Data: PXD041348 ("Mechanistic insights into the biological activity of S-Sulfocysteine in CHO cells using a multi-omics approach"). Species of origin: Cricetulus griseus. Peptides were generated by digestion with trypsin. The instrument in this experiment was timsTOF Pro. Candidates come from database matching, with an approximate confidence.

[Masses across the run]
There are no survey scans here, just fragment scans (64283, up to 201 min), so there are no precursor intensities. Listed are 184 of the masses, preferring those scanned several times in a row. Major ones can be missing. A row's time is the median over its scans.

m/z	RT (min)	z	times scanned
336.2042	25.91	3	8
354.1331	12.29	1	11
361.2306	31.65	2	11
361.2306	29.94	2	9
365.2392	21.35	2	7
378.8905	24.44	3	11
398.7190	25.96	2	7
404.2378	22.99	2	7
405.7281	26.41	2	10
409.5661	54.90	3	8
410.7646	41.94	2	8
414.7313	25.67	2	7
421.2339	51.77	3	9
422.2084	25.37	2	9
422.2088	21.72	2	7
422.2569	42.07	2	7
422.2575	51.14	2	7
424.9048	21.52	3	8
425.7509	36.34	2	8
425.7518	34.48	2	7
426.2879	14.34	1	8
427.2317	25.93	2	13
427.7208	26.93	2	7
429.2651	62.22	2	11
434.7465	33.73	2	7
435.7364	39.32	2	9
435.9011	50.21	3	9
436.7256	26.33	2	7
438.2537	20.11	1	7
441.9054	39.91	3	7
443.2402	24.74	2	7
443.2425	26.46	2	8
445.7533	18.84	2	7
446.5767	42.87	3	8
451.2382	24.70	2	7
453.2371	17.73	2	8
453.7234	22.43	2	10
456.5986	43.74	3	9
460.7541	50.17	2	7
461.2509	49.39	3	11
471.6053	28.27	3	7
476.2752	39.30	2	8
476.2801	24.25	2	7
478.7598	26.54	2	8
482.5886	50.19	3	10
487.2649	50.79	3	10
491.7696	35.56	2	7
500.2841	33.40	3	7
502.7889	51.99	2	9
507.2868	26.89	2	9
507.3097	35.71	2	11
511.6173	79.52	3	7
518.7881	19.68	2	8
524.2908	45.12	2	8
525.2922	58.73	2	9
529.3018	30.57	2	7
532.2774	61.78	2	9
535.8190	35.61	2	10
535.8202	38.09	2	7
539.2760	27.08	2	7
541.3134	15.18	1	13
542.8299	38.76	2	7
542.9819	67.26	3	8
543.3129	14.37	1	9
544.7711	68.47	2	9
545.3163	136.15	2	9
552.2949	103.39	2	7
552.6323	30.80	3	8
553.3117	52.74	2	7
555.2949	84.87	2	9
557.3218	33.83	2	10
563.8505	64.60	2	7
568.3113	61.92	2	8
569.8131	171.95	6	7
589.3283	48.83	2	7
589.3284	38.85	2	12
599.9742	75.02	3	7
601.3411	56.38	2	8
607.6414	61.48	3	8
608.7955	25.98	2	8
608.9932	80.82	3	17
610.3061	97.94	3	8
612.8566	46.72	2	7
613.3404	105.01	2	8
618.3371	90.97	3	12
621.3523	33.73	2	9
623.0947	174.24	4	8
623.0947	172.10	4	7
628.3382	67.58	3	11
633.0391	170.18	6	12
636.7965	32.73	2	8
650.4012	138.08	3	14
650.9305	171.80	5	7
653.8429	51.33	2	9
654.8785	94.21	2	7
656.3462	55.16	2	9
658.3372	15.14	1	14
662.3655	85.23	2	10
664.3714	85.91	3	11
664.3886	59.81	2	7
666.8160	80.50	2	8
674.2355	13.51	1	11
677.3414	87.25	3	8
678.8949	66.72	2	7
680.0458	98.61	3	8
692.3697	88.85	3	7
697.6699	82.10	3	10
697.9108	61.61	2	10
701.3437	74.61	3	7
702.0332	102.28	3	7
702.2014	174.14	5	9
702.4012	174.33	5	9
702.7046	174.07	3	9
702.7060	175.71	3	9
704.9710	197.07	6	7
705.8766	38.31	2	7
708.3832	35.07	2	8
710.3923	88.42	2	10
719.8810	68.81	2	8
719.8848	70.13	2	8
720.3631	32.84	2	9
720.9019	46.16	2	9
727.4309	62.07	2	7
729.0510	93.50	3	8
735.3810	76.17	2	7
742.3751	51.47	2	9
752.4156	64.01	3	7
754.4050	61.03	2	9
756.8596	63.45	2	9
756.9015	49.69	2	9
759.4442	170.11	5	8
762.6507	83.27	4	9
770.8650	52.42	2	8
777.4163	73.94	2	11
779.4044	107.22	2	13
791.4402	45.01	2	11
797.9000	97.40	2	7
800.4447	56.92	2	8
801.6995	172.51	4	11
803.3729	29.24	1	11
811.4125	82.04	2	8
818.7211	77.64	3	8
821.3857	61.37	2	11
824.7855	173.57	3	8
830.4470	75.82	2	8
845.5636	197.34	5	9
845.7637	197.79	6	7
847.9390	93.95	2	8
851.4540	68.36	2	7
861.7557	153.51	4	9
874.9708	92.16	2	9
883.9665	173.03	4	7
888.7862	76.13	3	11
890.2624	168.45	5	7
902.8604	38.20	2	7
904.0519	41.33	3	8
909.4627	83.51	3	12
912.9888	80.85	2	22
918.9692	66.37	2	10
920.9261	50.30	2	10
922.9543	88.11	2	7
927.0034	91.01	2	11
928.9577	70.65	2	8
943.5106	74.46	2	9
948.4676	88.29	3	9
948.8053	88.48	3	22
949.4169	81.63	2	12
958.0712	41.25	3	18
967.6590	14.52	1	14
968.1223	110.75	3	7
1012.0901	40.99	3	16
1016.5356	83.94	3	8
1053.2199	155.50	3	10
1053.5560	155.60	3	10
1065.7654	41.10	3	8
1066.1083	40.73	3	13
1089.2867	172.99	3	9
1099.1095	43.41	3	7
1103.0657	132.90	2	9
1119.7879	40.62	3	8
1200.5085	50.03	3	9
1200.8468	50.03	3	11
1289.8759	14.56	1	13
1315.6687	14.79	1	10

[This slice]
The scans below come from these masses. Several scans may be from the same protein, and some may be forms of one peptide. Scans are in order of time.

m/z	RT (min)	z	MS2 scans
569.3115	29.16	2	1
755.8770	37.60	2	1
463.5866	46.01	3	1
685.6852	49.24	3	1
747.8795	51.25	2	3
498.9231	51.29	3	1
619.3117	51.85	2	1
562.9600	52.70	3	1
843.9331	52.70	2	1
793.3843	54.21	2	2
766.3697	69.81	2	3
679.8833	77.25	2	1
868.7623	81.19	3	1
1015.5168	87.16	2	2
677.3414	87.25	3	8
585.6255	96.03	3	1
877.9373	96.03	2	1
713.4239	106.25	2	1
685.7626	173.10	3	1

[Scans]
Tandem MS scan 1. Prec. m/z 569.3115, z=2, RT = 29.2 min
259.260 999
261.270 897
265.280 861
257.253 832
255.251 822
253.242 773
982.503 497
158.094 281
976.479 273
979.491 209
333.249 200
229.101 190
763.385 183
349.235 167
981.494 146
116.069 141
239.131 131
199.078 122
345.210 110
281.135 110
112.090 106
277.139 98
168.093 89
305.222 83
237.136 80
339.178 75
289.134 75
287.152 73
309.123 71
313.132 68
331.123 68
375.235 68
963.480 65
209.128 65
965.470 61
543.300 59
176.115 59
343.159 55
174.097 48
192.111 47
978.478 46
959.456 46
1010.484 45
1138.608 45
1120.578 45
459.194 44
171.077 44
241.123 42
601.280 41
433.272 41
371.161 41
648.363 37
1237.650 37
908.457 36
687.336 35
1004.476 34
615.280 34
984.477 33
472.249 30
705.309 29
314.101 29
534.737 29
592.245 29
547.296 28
Peak annotations: {"y3 +LSR": 375.235, "b1 +[+304.2071]-Q": 433.272, "b3 +SQ": 648.363, "b4 +D": 763.385, "y1-NH3": 158.094, "y4-H2O": 472.249, "y6-H2O": 687.336}
Best hit: [+304.2071]-QSQDLSR [moderate, 80%]; alternatively anything else [very low, 20%]

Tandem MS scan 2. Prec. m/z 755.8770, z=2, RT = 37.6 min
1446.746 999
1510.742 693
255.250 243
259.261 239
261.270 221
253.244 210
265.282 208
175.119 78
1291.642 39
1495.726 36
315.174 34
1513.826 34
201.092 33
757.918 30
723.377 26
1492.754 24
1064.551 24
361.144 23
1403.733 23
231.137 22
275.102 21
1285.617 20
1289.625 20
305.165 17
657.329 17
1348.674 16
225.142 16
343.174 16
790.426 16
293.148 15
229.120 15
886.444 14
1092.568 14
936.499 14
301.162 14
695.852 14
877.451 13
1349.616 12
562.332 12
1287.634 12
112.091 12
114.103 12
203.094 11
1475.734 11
Peak annotations: {"y1 +R": 175.119, "b5": 790.426, "b6 +S": 877.451, "b8 +SQ": 1092.568, "y6-CH4SO": 657.329, "a8": 1064.551, "prec": 1510.742}
Best hit: [+304.2071]-GAEVESSQPM[+15.9949]R [high, 90%]

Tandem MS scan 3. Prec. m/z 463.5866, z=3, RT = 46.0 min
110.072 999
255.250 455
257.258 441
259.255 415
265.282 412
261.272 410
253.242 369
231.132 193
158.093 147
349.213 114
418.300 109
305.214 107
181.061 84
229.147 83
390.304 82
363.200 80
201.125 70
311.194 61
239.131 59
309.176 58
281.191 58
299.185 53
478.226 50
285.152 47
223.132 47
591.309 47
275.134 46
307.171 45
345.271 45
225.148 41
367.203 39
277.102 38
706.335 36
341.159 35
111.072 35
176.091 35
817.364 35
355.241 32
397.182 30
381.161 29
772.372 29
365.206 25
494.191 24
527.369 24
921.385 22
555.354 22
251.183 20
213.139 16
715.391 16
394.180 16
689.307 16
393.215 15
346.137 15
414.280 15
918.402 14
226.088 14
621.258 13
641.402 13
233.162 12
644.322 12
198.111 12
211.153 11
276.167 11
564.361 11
Peak annotations: {"y2 +TR": 276.167, "y3 +S": 363.200, "y4 +D": 478.226, "y5 +I": 591.309, "y6 +D": 706.335, "b1 +[+304.2071]-L": 418.300, "b2 +H": 555.354, "y1-NH3": 158.093, "y6-NH3": 689.307, "y7-NH3": 817.364, "a1": 390.304, "a2": 527.369, "imm. H": 110.072, "cleaved tag": 305.214}
Best hit: [+304.2071]-LHQDIDSTR [high, 90%]

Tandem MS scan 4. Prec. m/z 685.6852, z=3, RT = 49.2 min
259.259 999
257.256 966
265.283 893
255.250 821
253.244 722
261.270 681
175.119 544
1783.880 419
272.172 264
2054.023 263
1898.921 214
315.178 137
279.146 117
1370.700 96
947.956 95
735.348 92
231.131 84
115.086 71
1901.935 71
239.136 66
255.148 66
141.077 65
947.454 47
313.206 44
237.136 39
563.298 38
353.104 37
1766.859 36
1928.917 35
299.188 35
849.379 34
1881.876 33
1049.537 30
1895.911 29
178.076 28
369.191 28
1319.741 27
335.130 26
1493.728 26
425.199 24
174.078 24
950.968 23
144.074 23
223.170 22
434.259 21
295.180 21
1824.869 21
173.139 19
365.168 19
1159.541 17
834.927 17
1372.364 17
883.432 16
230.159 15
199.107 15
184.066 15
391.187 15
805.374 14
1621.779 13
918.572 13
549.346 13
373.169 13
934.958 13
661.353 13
Peak annotations: {"y1 +R": 175.119, "y2 +P": 272.172, "y5 +VK[+304.2071]D": 918.572, "y11": 1621.779, "b1 +[+304.2071]-E": 434.259, "b2 +E": 563.298, "b4 +GD": 735.348, "b5 +N": 849.379, "b9 2+": 834.927, "b10 +D": 1783.880, "y2-NH3": 255.148, "y3-H2O": 369.191, "b10-NH3": 1766.859, "b10-H2O 2+": 883.432}
Best hit: [+304.2071]-EEGDNC[+57.0215]QVK[+304.2071]DPR [very high, 99%]

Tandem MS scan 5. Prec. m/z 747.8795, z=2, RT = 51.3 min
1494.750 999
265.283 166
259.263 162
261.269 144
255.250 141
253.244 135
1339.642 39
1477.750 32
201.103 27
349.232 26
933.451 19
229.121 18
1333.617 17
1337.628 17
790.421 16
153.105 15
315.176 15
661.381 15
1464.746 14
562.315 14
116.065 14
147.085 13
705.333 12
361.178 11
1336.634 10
Peak annotations: {"y6": 705.333, "y8 +VE": 933.451, "b3 +[+304.2071]-GAE": 562.315, "b4 +V": 661.381, "b5 +E": 790.421, "prec": 1494.750}
Best hit: [+304.2071]-GAEVESSQPMR [high, 90%]

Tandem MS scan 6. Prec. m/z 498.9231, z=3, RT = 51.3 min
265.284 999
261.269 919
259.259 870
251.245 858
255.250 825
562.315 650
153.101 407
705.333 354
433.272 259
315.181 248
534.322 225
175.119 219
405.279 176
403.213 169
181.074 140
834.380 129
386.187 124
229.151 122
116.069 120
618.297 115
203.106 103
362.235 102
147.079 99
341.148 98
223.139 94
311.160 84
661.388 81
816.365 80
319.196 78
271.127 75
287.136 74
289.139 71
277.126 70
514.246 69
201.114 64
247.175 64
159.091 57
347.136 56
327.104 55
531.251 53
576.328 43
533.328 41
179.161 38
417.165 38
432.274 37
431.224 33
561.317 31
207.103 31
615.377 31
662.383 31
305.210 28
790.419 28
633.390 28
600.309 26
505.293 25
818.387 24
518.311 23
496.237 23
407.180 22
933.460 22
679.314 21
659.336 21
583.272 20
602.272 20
Same neutral mass as scan 5, at another charge and at about the same time. Shared peaks include scan 5's b3, b4, b5, y6 and y8.
Peak annotations: {"y1 +R": 175.119, "y3 +PM": 403.213, "y5 +SQ": 618.297, "y6 +S": 705.333, "y7 +E": 834.380, "y8 +V": 933.460, "b1 +[+304.2071]-G": 362.235, "b2 +A": 433.272, "b3 +E": 562.315, "b4 +V": 661.388, "b5 +E": 790.419, "y3-NH3": 386.187, "y4-NH3": 514.246, "y7-H2O": 816.365, "a2": 405.279, "a3": 534.322, "a4": 633.390}
Best hit: [+304.2071]-GAEVESSQPMR [very high, 99%]

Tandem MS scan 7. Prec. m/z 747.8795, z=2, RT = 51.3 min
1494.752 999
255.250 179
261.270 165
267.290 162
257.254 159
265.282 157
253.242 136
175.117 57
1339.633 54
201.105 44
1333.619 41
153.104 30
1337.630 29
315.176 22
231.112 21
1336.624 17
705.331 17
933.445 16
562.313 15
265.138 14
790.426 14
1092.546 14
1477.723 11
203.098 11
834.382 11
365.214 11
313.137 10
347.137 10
Same precursor as scan 5 and at about the same time. The peaks in common include that scan's b3, b5, y6 and y8.
Peak annotations: {"y1 +R": 175.117, "y6": 705.331, "y7 +E": 834.382, "y8 +V": 933.445, "b3 +[+304.2071]-GAE": 562.313, "b5 +VE": 790.426, "b8 +SSQ": 1092.546, "prec": 1494.752}
Best hit: [+304.2071]-GAEVESSQPMR [high, 90%]

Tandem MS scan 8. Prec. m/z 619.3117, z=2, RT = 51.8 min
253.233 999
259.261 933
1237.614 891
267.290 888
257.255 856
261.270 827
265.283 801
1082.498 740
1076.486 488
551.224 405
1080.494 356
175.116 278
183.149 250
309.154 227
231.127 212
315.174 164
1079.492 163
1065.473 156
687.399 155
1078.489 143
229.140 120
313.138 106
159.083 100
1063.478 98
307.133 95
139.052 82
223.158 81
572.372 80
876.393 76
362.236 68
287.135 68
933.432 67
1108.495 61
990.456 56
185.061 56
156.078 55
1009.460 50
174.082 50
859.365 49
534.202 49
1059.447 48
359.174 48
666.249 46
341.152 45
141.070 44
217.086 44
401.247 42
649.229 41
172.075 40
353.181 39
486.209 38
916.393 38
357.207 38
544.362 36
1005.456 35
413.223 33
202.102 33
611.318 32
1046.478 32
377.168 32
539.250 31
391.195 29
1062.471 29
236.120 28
Peak annotations: {"y1 +R": 175.116, "y3 +SE": 391.195, "y4 +C[+57.0215]": 551.224, "y5 +D": 666.249, "y7 +PL": 876.393, "b1 +[+304.2071]-G": 362.236, "b3 +PL": 572.372, "b4 +D": 687.399, "y2-NH3": 287.135, "y4-NH3": 534.202, "y5-NH3": 649.229, "y7-NH3": 859.365, "prec": 1237.614}
Best hit: [+304.2071]-GPLDC[+57.0215]SER [high, 90%]

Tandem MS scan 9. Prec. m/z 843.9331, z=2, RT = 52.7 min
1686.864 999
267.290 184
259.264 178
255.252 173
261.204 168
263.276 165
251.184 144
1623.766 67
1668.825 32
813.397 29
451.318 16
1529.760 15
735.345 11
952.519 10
Peak annotations: {"y1 +K[+304.2071]": 451.318, "y5": 952.519, "b4": 735.345, "prec": 1686.864}
Best hit: [+304.2071]-EEGDNC[+57.0215]QVK[+304.2071] [high, 90%]

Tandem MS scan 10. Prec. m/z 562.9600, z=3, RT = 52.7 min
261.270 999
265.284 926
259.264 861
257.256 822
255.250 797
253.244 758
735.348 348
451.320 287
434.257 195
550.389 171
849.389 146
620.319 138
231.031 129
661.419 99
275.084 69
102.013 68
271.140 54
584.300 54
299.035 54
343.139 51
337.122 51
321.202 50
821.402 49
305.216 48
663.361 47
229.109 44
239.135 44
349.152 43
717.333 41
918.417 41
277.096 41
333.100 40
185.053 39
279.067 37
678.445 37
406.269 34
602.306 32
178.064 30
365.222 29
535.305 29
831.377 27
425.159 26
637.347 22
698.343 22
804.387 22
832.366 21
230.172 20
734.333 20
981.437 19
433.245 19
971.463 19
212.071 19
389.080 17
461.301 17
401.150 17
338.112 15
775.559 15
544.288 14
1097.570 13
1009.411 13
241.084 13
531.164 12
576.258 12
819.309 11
Compared with scan 4, the neutral mass is about 368.18 Da lighter. The peaks in common include that scan's b1, b4 and b5. Shifted by that mass: that scan's y5 to 550.389 (y2 here).
Peak annotations: {"y1 +K[+304.2071]": 451.320, "y2 +V": 550.389, "y3 +Q": 678.445, "b1 +[+304.2071]-E": 434.257, "b3 +EG": 620.319, "b4 +D": 735.348, "b5 +N": 849.389, "b6 +C[+57.0215]": 1009.411, "y3-NH3": 661.419, "b3-H2O": 602.306, "b4-H2O": 717.333, "b5-H2O": 831.377, "b5-NH3": 832.366, "a2": 535.305, "cleaved tag": 305.216}
Best hit: [+304.2071]-EEGDNC[+57.0215]QVK[+304.2071] [very high, 99%]

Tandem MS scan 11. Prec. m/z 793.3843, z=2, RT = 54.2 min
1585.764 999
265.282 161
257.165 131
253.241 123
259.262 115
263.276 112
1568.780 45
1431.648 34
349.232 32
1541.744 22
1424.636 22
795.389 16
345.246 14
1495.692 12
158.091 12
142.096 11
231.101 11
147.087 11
Peak annotations: {"y1-NH3": 158.091, "y2-NH3": 257.165, "prec": 1585.764}
Best hit: [+304.2071]-C[+57.0215]EQVTEC[+57.0215]TVR [low, 60%]; alternatively anything else [low, 40%]

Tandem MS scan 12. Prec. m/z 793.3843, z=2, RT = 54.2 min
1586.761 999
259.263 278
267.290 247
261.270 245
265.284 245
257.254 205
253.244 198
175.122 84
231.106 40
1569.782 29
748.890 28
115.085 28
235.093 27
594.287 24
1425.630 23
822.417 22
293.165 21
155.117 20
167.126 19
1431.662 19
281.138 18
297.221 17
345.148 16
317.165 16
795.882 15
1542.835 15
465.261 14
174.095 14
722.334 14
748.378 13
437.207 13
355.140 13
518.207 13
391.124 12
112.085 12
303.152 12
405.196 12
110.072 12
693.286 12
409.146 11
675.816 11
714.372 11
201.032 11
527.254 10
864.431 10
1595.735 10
Peak annotations: {"y1 +R": 175.122, "y7": 864.431, "b2 +[+304.2071]-C[+57.0215]E": 594.287, "b3 +Q": 722.334}
Best hit: [+304.2071]-C[+57.0215]EQVTEC[+57.0215]TVR [very low, 30%]; alternatively anything else [moderate, 70%]

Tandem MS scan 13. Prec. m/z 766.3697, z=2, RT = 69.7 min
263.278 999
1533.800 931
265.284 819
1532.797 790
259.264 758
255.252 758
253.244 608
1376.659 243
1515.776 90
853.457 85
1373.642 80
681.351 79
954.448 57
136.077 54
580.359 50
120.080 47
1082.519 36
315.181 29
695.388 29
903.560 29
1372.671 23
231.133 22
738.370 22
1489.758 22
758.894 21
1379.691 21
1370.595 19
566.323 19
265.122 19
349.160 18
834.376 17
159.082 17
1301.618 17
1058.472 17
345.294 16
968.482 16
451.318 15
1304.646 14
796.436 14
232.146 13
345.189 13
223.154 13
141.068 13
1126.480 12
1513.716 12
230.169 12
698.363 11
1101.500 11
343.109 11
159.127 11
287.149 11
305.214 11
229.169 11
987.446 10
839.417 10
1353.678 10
Peak annotations: {"y7": 834.376, "y9 +YE": 1126.480, "b3 +[+304.2071]-TYE": 698.363, "b5 +EC[+57.0215]": 987.446, "b6 +A": 1058.472, "imm. Y": 136.077, "cleaved tag": 305.214}
Best hit: [+304.2071]-TYEEC[+57.0215]ALEGR [high, 90%]

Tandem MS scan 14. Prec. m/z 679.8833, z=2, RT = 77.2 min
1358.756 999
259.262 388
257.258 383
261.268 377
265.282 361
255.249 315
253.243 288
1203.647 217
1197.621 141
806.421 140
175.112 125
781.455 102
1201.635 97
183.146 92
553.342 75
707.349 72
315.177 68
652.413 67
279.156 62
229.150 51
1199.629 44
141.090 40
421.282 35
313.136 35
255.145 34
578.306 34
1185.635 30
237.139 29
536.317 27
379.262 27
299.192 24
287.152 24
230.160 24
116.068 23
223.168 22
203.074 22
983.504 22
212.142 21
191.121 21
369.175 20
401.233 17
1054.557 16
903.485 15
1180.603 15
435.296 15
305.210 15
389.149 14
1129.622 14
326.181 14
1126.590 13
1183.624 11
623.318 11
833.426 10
Peak annotations: {"y5": 553.342, "y6 +V": 652.413, "y7 +E": 781.455, "y9 +SD": 983.504, "b3 +[+304.2071]-ASD": 578.306, "b4 +E": 707.349, "b5 +V": 806.421, "b6 +P": 903.485, "y2-NH3": 255.145, "y3-NH3": 326.181, "y5-NH3": 536.317, "a2": 435.296, "prec": 1358.756}
Best hit: [+304.2071]-ASDEVPLAPR [high, 90%]

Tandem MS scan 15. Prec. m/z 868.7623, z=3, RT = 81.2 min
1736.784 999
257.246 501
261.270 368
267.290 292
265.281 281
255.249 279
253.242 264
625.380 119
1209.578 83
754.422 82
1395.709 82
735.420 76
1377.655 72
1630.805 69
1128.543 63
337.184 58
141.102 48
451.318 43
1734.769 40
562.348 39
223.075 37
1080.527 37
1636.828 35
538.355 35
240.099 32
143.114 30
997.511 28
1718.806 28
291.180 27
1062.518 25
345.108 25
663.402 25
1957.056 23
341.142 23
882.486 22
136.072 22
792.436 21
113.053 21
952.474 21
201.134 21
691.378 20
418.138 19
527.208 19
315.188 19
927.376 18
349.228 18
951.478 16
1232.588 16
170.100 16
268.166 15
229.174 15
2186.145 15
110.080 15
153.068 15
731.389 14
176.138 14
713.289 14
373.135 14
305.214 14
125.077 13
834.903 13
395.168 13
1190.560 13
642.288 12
Peak annotations: {"y1 +K[+304.2071]": 451.318, "y2 +S": 538.355, "y3 +S": 625.380, "y4 +E": 754.422, "y5 +Q": 882.486, "y6 +D": 997.511, "y7 +M": 1128.543, "y10 +PAV": 1395.709, "y12 +K[+304.2071]E": 1957.056, "b3 +[+42.0106]-SQC[+57.0215]": 418.138, "b6 +TEK[+304.2071]": 1080.527, "b7 +E": 1209.578, "b9 +PA": 1377.655, "b2-H2O": 240.099, "b6-H2O": 1062.518, "cleaved tag": 305.214}
Best hit: [+42.0106]-SQC[+57.0215]TEK[+304.2071]EPAVMDQESSK[+304.2071] [very high, 99%]

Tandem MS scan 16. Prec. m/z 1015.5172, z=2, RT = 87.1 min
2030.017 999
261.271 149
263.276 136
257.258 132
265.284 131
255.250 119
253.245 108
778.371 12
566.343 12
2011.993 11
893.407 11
Peak annotations: {"y2 +DK[+304.2071]": 566.343, "b4": 778.371, "b5 +D": 893.407, "prec": 2030.017}
Best hit: [+304.2071]-SC[+57.0215]PEDAAVC[+57.0215]AVDK[+304.2071] [high, 90%]

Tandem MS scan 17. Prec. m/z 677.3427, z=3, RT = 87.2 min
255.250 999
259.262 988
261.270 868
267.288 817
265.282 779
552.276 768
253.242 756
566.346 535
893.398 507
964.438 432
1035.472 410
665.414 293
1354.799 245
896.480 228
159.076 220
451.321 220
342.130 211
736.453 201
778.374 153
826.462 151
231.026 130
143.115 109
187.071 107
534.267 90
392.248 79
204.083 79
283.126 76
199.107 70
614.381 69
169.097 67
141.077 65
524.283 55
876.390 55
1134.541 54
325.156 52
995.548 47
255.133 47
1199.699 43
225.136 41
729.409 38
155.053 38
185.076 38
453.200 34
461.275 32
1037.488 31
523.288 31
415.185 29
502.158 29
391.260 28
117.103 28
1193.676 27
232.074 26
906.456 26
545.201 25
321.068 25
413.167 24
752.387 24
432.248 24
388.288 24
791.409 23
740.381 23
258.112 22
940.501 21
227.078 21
Same neutral mass as scan 16, in a different charge state and at about the same time. Shared peaks include scan 16's b4, b5 and y2.
Peak annotations: {"y1 +K[+304.2071]": 451.321, "y2 +D": 566.346, "y3 +V": 665.414, "y4 +A": 736.453, "y5 +C[+57.0215]": 896.480, "y6 +V": 995.548, "b1 +[+304.2071]-S": 392.248, "b2 +C[+57.0215]": 552.276, "b4 +PE": 778.374, "b5 +D": 893.398, "b6 +A": 964.438, "b7 +A": 1035.472, "b8 +V": 1134.541, "b2-H2O": 534.267, "a2": 524.283, "PED internal": 342.130, "PEDA internal": 413.167, "C[+57.0215]PED internal": 502.158}
Best hit: [+304.2071]-SC[+57.0215]PEDAAVC[+57.0215]AVDK[+304.2071] [very high, 99%]

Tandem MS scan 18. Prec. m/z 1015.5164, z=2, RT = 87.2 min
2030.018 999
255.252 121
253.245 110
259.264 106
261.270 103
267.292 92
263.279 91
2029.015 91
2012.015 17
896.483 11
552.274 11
Peak annotations: {"y5": 896.483, "b2 +[+304.2071]-SC[+57.0215]": 552.274, "prec": 2030.018}
Best hit: [+304.2071]-SC[+57.0215]PEDAAVC[+57.0215]AVDK[+304.2071] [low, 60%]; alternatively anything else [low, 40%]

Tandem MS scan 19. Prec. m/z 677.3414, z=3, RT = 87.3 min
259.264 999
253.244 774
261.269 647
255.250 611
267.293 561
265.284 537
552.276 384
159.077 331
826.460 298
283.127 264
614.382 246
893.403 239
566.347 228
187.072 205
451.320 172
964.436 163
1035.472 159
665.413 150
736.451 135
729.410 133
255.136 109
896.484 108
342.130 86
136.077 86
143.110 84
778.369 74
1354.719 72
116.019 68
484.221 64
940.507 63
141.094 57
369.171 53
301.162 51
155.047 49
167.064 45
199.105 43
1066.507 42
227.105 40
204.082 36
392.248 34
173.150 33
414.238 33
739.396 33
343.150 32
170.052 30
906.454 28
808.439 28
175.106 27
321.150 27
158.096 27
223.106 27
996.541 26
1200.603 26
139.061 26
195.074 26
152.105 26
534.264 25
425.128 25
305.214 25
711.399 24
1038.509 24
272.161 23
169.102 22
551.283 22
The same precursor as scan 17 and at about the same time. The peaks in common include that scan's b5, b6, b7, y1, y2, y3, y4 and y5.
Peak annotations: {"y1 +K[+304.2071]": 451.320, "y2 +D": 566.347, "y3 +V": 665.413, "y4 +A": 736.451, "y5 +C[+57.0215]": 896.484, "b1 +[+304.2071]-S": 392.248, "b2 +C[+57.0215]": 552.276, "b4 +PE": 778.369, "b5 +D": 893.403, "b6 +A": 964.436, "b7 +A": 1035.472, "b2-H2O": 534.264, "PED internal": 342.130, "cleaved tag": 305.214}
Best hit: [+304.2071]-SC[+57.0215]PEDAAVC[+57.0215]AVDK[+304.2071] [very high, 99%]

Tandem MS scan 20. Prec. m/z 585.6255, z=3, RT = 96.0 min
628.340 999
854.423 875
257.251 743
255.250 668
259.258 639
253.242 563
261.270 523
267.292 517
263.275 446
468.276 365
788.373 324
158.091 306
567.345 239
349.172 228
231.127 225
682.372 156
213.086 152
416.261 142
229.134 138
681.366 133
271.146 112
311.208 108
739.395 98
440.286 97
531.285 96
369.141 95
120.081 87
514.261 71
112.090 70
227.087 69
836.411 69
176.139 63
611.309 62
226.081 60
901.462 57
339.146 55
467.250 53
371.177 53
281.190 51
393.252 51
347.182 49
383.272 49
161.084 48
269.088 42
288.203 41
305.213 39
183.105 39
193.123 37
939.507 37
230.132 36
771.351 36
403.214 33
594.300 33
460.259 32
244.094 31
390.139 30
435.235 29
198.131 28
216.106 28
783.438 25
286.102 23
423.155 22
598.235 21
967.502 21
Peak annotations: {"y2 +IR": 288.203, "y3 +Q": 416.261, "y4 +D": 531.285, "y5 +P": 628.340, "y6 +C[+57.0215]": 788.373, "y7 +L": 901.462, "b1 +[+304.2071]-Y": 468.276, "b2 +V": 567.345, "b3 +D": 682.372, "b4 +G": 739.395, "b5 +D": 854.423, "b6 +L": 967.502, "y1-NH3": 158.091, "y4-NH3": 514.261, "y5-NH3": 611.309, "y6-NH3": 771.351, "b5-H2O": 836.411, "a1": 440.286, "a6": 939.507, "LC[+57.0215]P internal": 371.177, "cleaved tag": 305.213}
Best hit: [+304.2071]-YVDGDLC[+57.0215]PDQIR [very high, 99%]

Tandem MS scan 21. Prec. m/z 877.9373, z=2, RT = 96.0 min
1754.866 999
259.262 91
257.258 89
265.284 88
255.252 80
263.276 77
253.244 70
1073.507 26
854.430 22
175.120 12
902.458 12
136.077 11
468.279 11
Peak annotations: {"y1 +R": 175.120, "y9": 1073.507, "b1 +[+304.2071]-Y": 468.279, "b5": 854.430, "prec": 1754.866, "imm. Y": 136.077}
Best hit: [+304.2071]-YVDGDLC[+57.0215]PDQIR [high, 90%]

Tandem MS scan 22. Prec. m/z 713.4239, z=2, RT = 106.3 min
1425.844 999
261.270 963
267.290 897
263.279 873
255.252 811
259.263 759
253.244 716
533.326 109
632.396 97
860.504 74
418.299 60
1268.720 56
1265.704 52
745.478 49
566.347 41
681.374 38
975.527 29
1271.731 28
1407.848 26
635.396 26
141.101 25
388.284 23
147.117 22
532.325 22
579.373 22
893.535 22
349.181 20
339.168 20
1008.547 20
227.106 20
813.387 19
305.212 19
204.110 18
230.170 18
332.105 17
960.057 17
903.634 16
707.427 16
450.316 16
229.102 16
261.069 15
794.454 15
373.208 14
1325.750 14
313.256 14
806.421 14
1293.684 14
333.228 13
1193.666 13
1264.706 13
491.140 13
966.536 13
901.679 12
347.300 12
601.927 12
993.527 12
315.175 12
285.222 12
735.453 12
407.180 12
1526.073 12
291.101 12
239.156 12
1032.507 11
Peak annotations: {"y2 +DK[+304.2071]": 566.347, "y3 +D": 681.374, "y4 +I": 794.454, "y5 +V": 893.535, "y6 +D": 1008.547, "b1 +[+304.2071]-L": 418.299, "b2 +D": 533.326, "b3 +V": 632.396, "b4 +I": 745.478, "b5 +D": 860.504, "b6 +D": 975.527, "prec": 1425.844, "cleaved tag": 305.212}
Best hit: [+304.2071]-LDVIDDK[+304.2071] [high, 85%]; alternatively anything else [very low, 15%]

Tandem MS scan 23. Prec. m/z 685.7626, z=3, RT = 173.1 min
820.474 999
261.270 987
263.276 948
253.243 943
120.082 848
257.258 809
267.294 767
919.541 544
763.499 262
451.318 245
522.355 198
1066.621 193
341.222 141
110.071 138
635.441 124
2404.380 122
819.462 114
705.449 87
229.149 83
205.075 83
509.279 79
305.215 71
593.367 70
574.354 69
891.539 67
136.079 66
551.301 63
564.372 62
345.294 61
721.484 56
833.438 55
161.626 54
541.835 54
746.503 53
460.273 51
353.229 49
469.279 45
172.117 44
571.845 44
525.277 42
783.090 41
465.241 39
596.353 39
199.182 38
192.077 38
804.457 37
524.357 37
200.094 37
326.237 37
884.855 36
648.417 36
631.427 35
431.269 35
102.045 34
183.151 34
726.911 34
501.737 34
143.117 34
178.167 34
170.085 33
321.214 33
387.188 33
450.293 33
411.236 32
Peak annotations: {"y1 +K[+304.2071]": 451.318, "y2 +A": 522.355, "y3 +I": 635.441, "y5 +GA": 763.499, "b4": 705.449, "b5 +D": 820.474, "b6 +V": 919.541, "b7 +F": 1066.621, "b3-H2O": 574.354, "a3": 564.372, "imm. F": 120.082, "cleaved tag": 305.215}
Best hit: [+304.2071]-LSSLDVFIIGAIAK[+304.2071] [very high, 99%]

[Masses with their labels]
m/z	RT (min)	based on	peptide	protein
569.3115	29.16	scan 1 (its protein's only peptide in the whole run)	[+304.2071]-QSQDLSR (uncertain)	Mtfr1l, if the peptide is right (rests on one peptide)
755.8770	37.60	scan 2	[+304.2071]-GAEVESSQPM[+15.9949]R	Igf2r
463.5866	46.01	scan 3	[+304.2071]-LHQDIDSTR	Igf2r
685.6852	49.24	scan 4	[+304.2071]-EEGDNC[+57.0215]QVK[+304.2071]DPR	Igf2r
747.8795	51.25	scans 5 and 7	[+304.2071]-GAEVESSQPMR	Igf2r
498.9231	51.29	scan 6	[+304.2071]-GAEVESSQPMR	Igf2r
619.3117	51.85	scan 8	[+304.2071]-GPLDC[+57.0215]SER	Igf2r
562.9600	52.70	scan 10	[+304.2071]-EEGDNC[+57.0215]QVK[+304.2071]	Igf2r
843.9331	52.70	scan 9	[+304.2071]-EEGDNC[+57.0215]QVK[+304.2071]	Igf2r
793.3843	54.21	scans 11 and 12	[+304.2071]-C[+57.0215]EQVTEC[+57.0215]TVR (uncertain)	Igf2r, if the peptide is right
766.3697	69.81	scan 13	[+304.2071]-TYEEC[+57.0215]ALEGR	Igf2r
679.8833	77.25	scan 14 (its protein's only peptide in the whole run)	[+304.2071]-ASDEVPLAPR	Slc35b2 (rests on one peptide)
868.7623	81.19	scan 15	[+42.0106]-SQC[+57.0215]TEK[+304.2071]EPAVMDQESSK[+304.2071]	Pja2
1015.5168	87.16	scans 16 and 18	[+304.2071]-SC[+57.0215]PEDAAVC[+57.0215]AVDK[+304.2071]	Igf2r
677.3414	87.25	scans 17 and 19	[+304.2071]-SC[+57.0215]PEDAAVC[+57.0215]AVDK[+304.2071]	Igf2r
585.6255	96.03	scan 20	[+304.2071]-YVDGDLC[+57.0215]PDQIR	Igf2r
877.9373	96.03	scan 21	[+304.2071]-YVDGDLC[+57.0215]PDQIR	Igf2r
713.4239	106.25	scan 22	[+304.2071]-LDVIDDK[+304.2071]	Igf2r
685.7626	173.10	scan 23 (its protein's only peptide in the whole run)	[+304.2071]-LSSLDVFIIGAIAK[+304.2071]	Slc25a17 (rests on one peptide)

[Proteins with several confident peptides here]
- Scans 2, 3, 4, 5, 6, 7, 8, 9, 10, 13, 16, 17, 19, 20, 21 and 22: 9 peptides of Cation-independent mannose-6-phosphate receptor (Igf2r, A0A8C2MX50). These scans cover residues 530-542, 1052-1060, 1222-1233, 1456-1467, 1914-1923, 2036-2043, 2066-2072 and 2426-2436 of its 2491 residues. Scans 11, 12 and 18 may belong here too.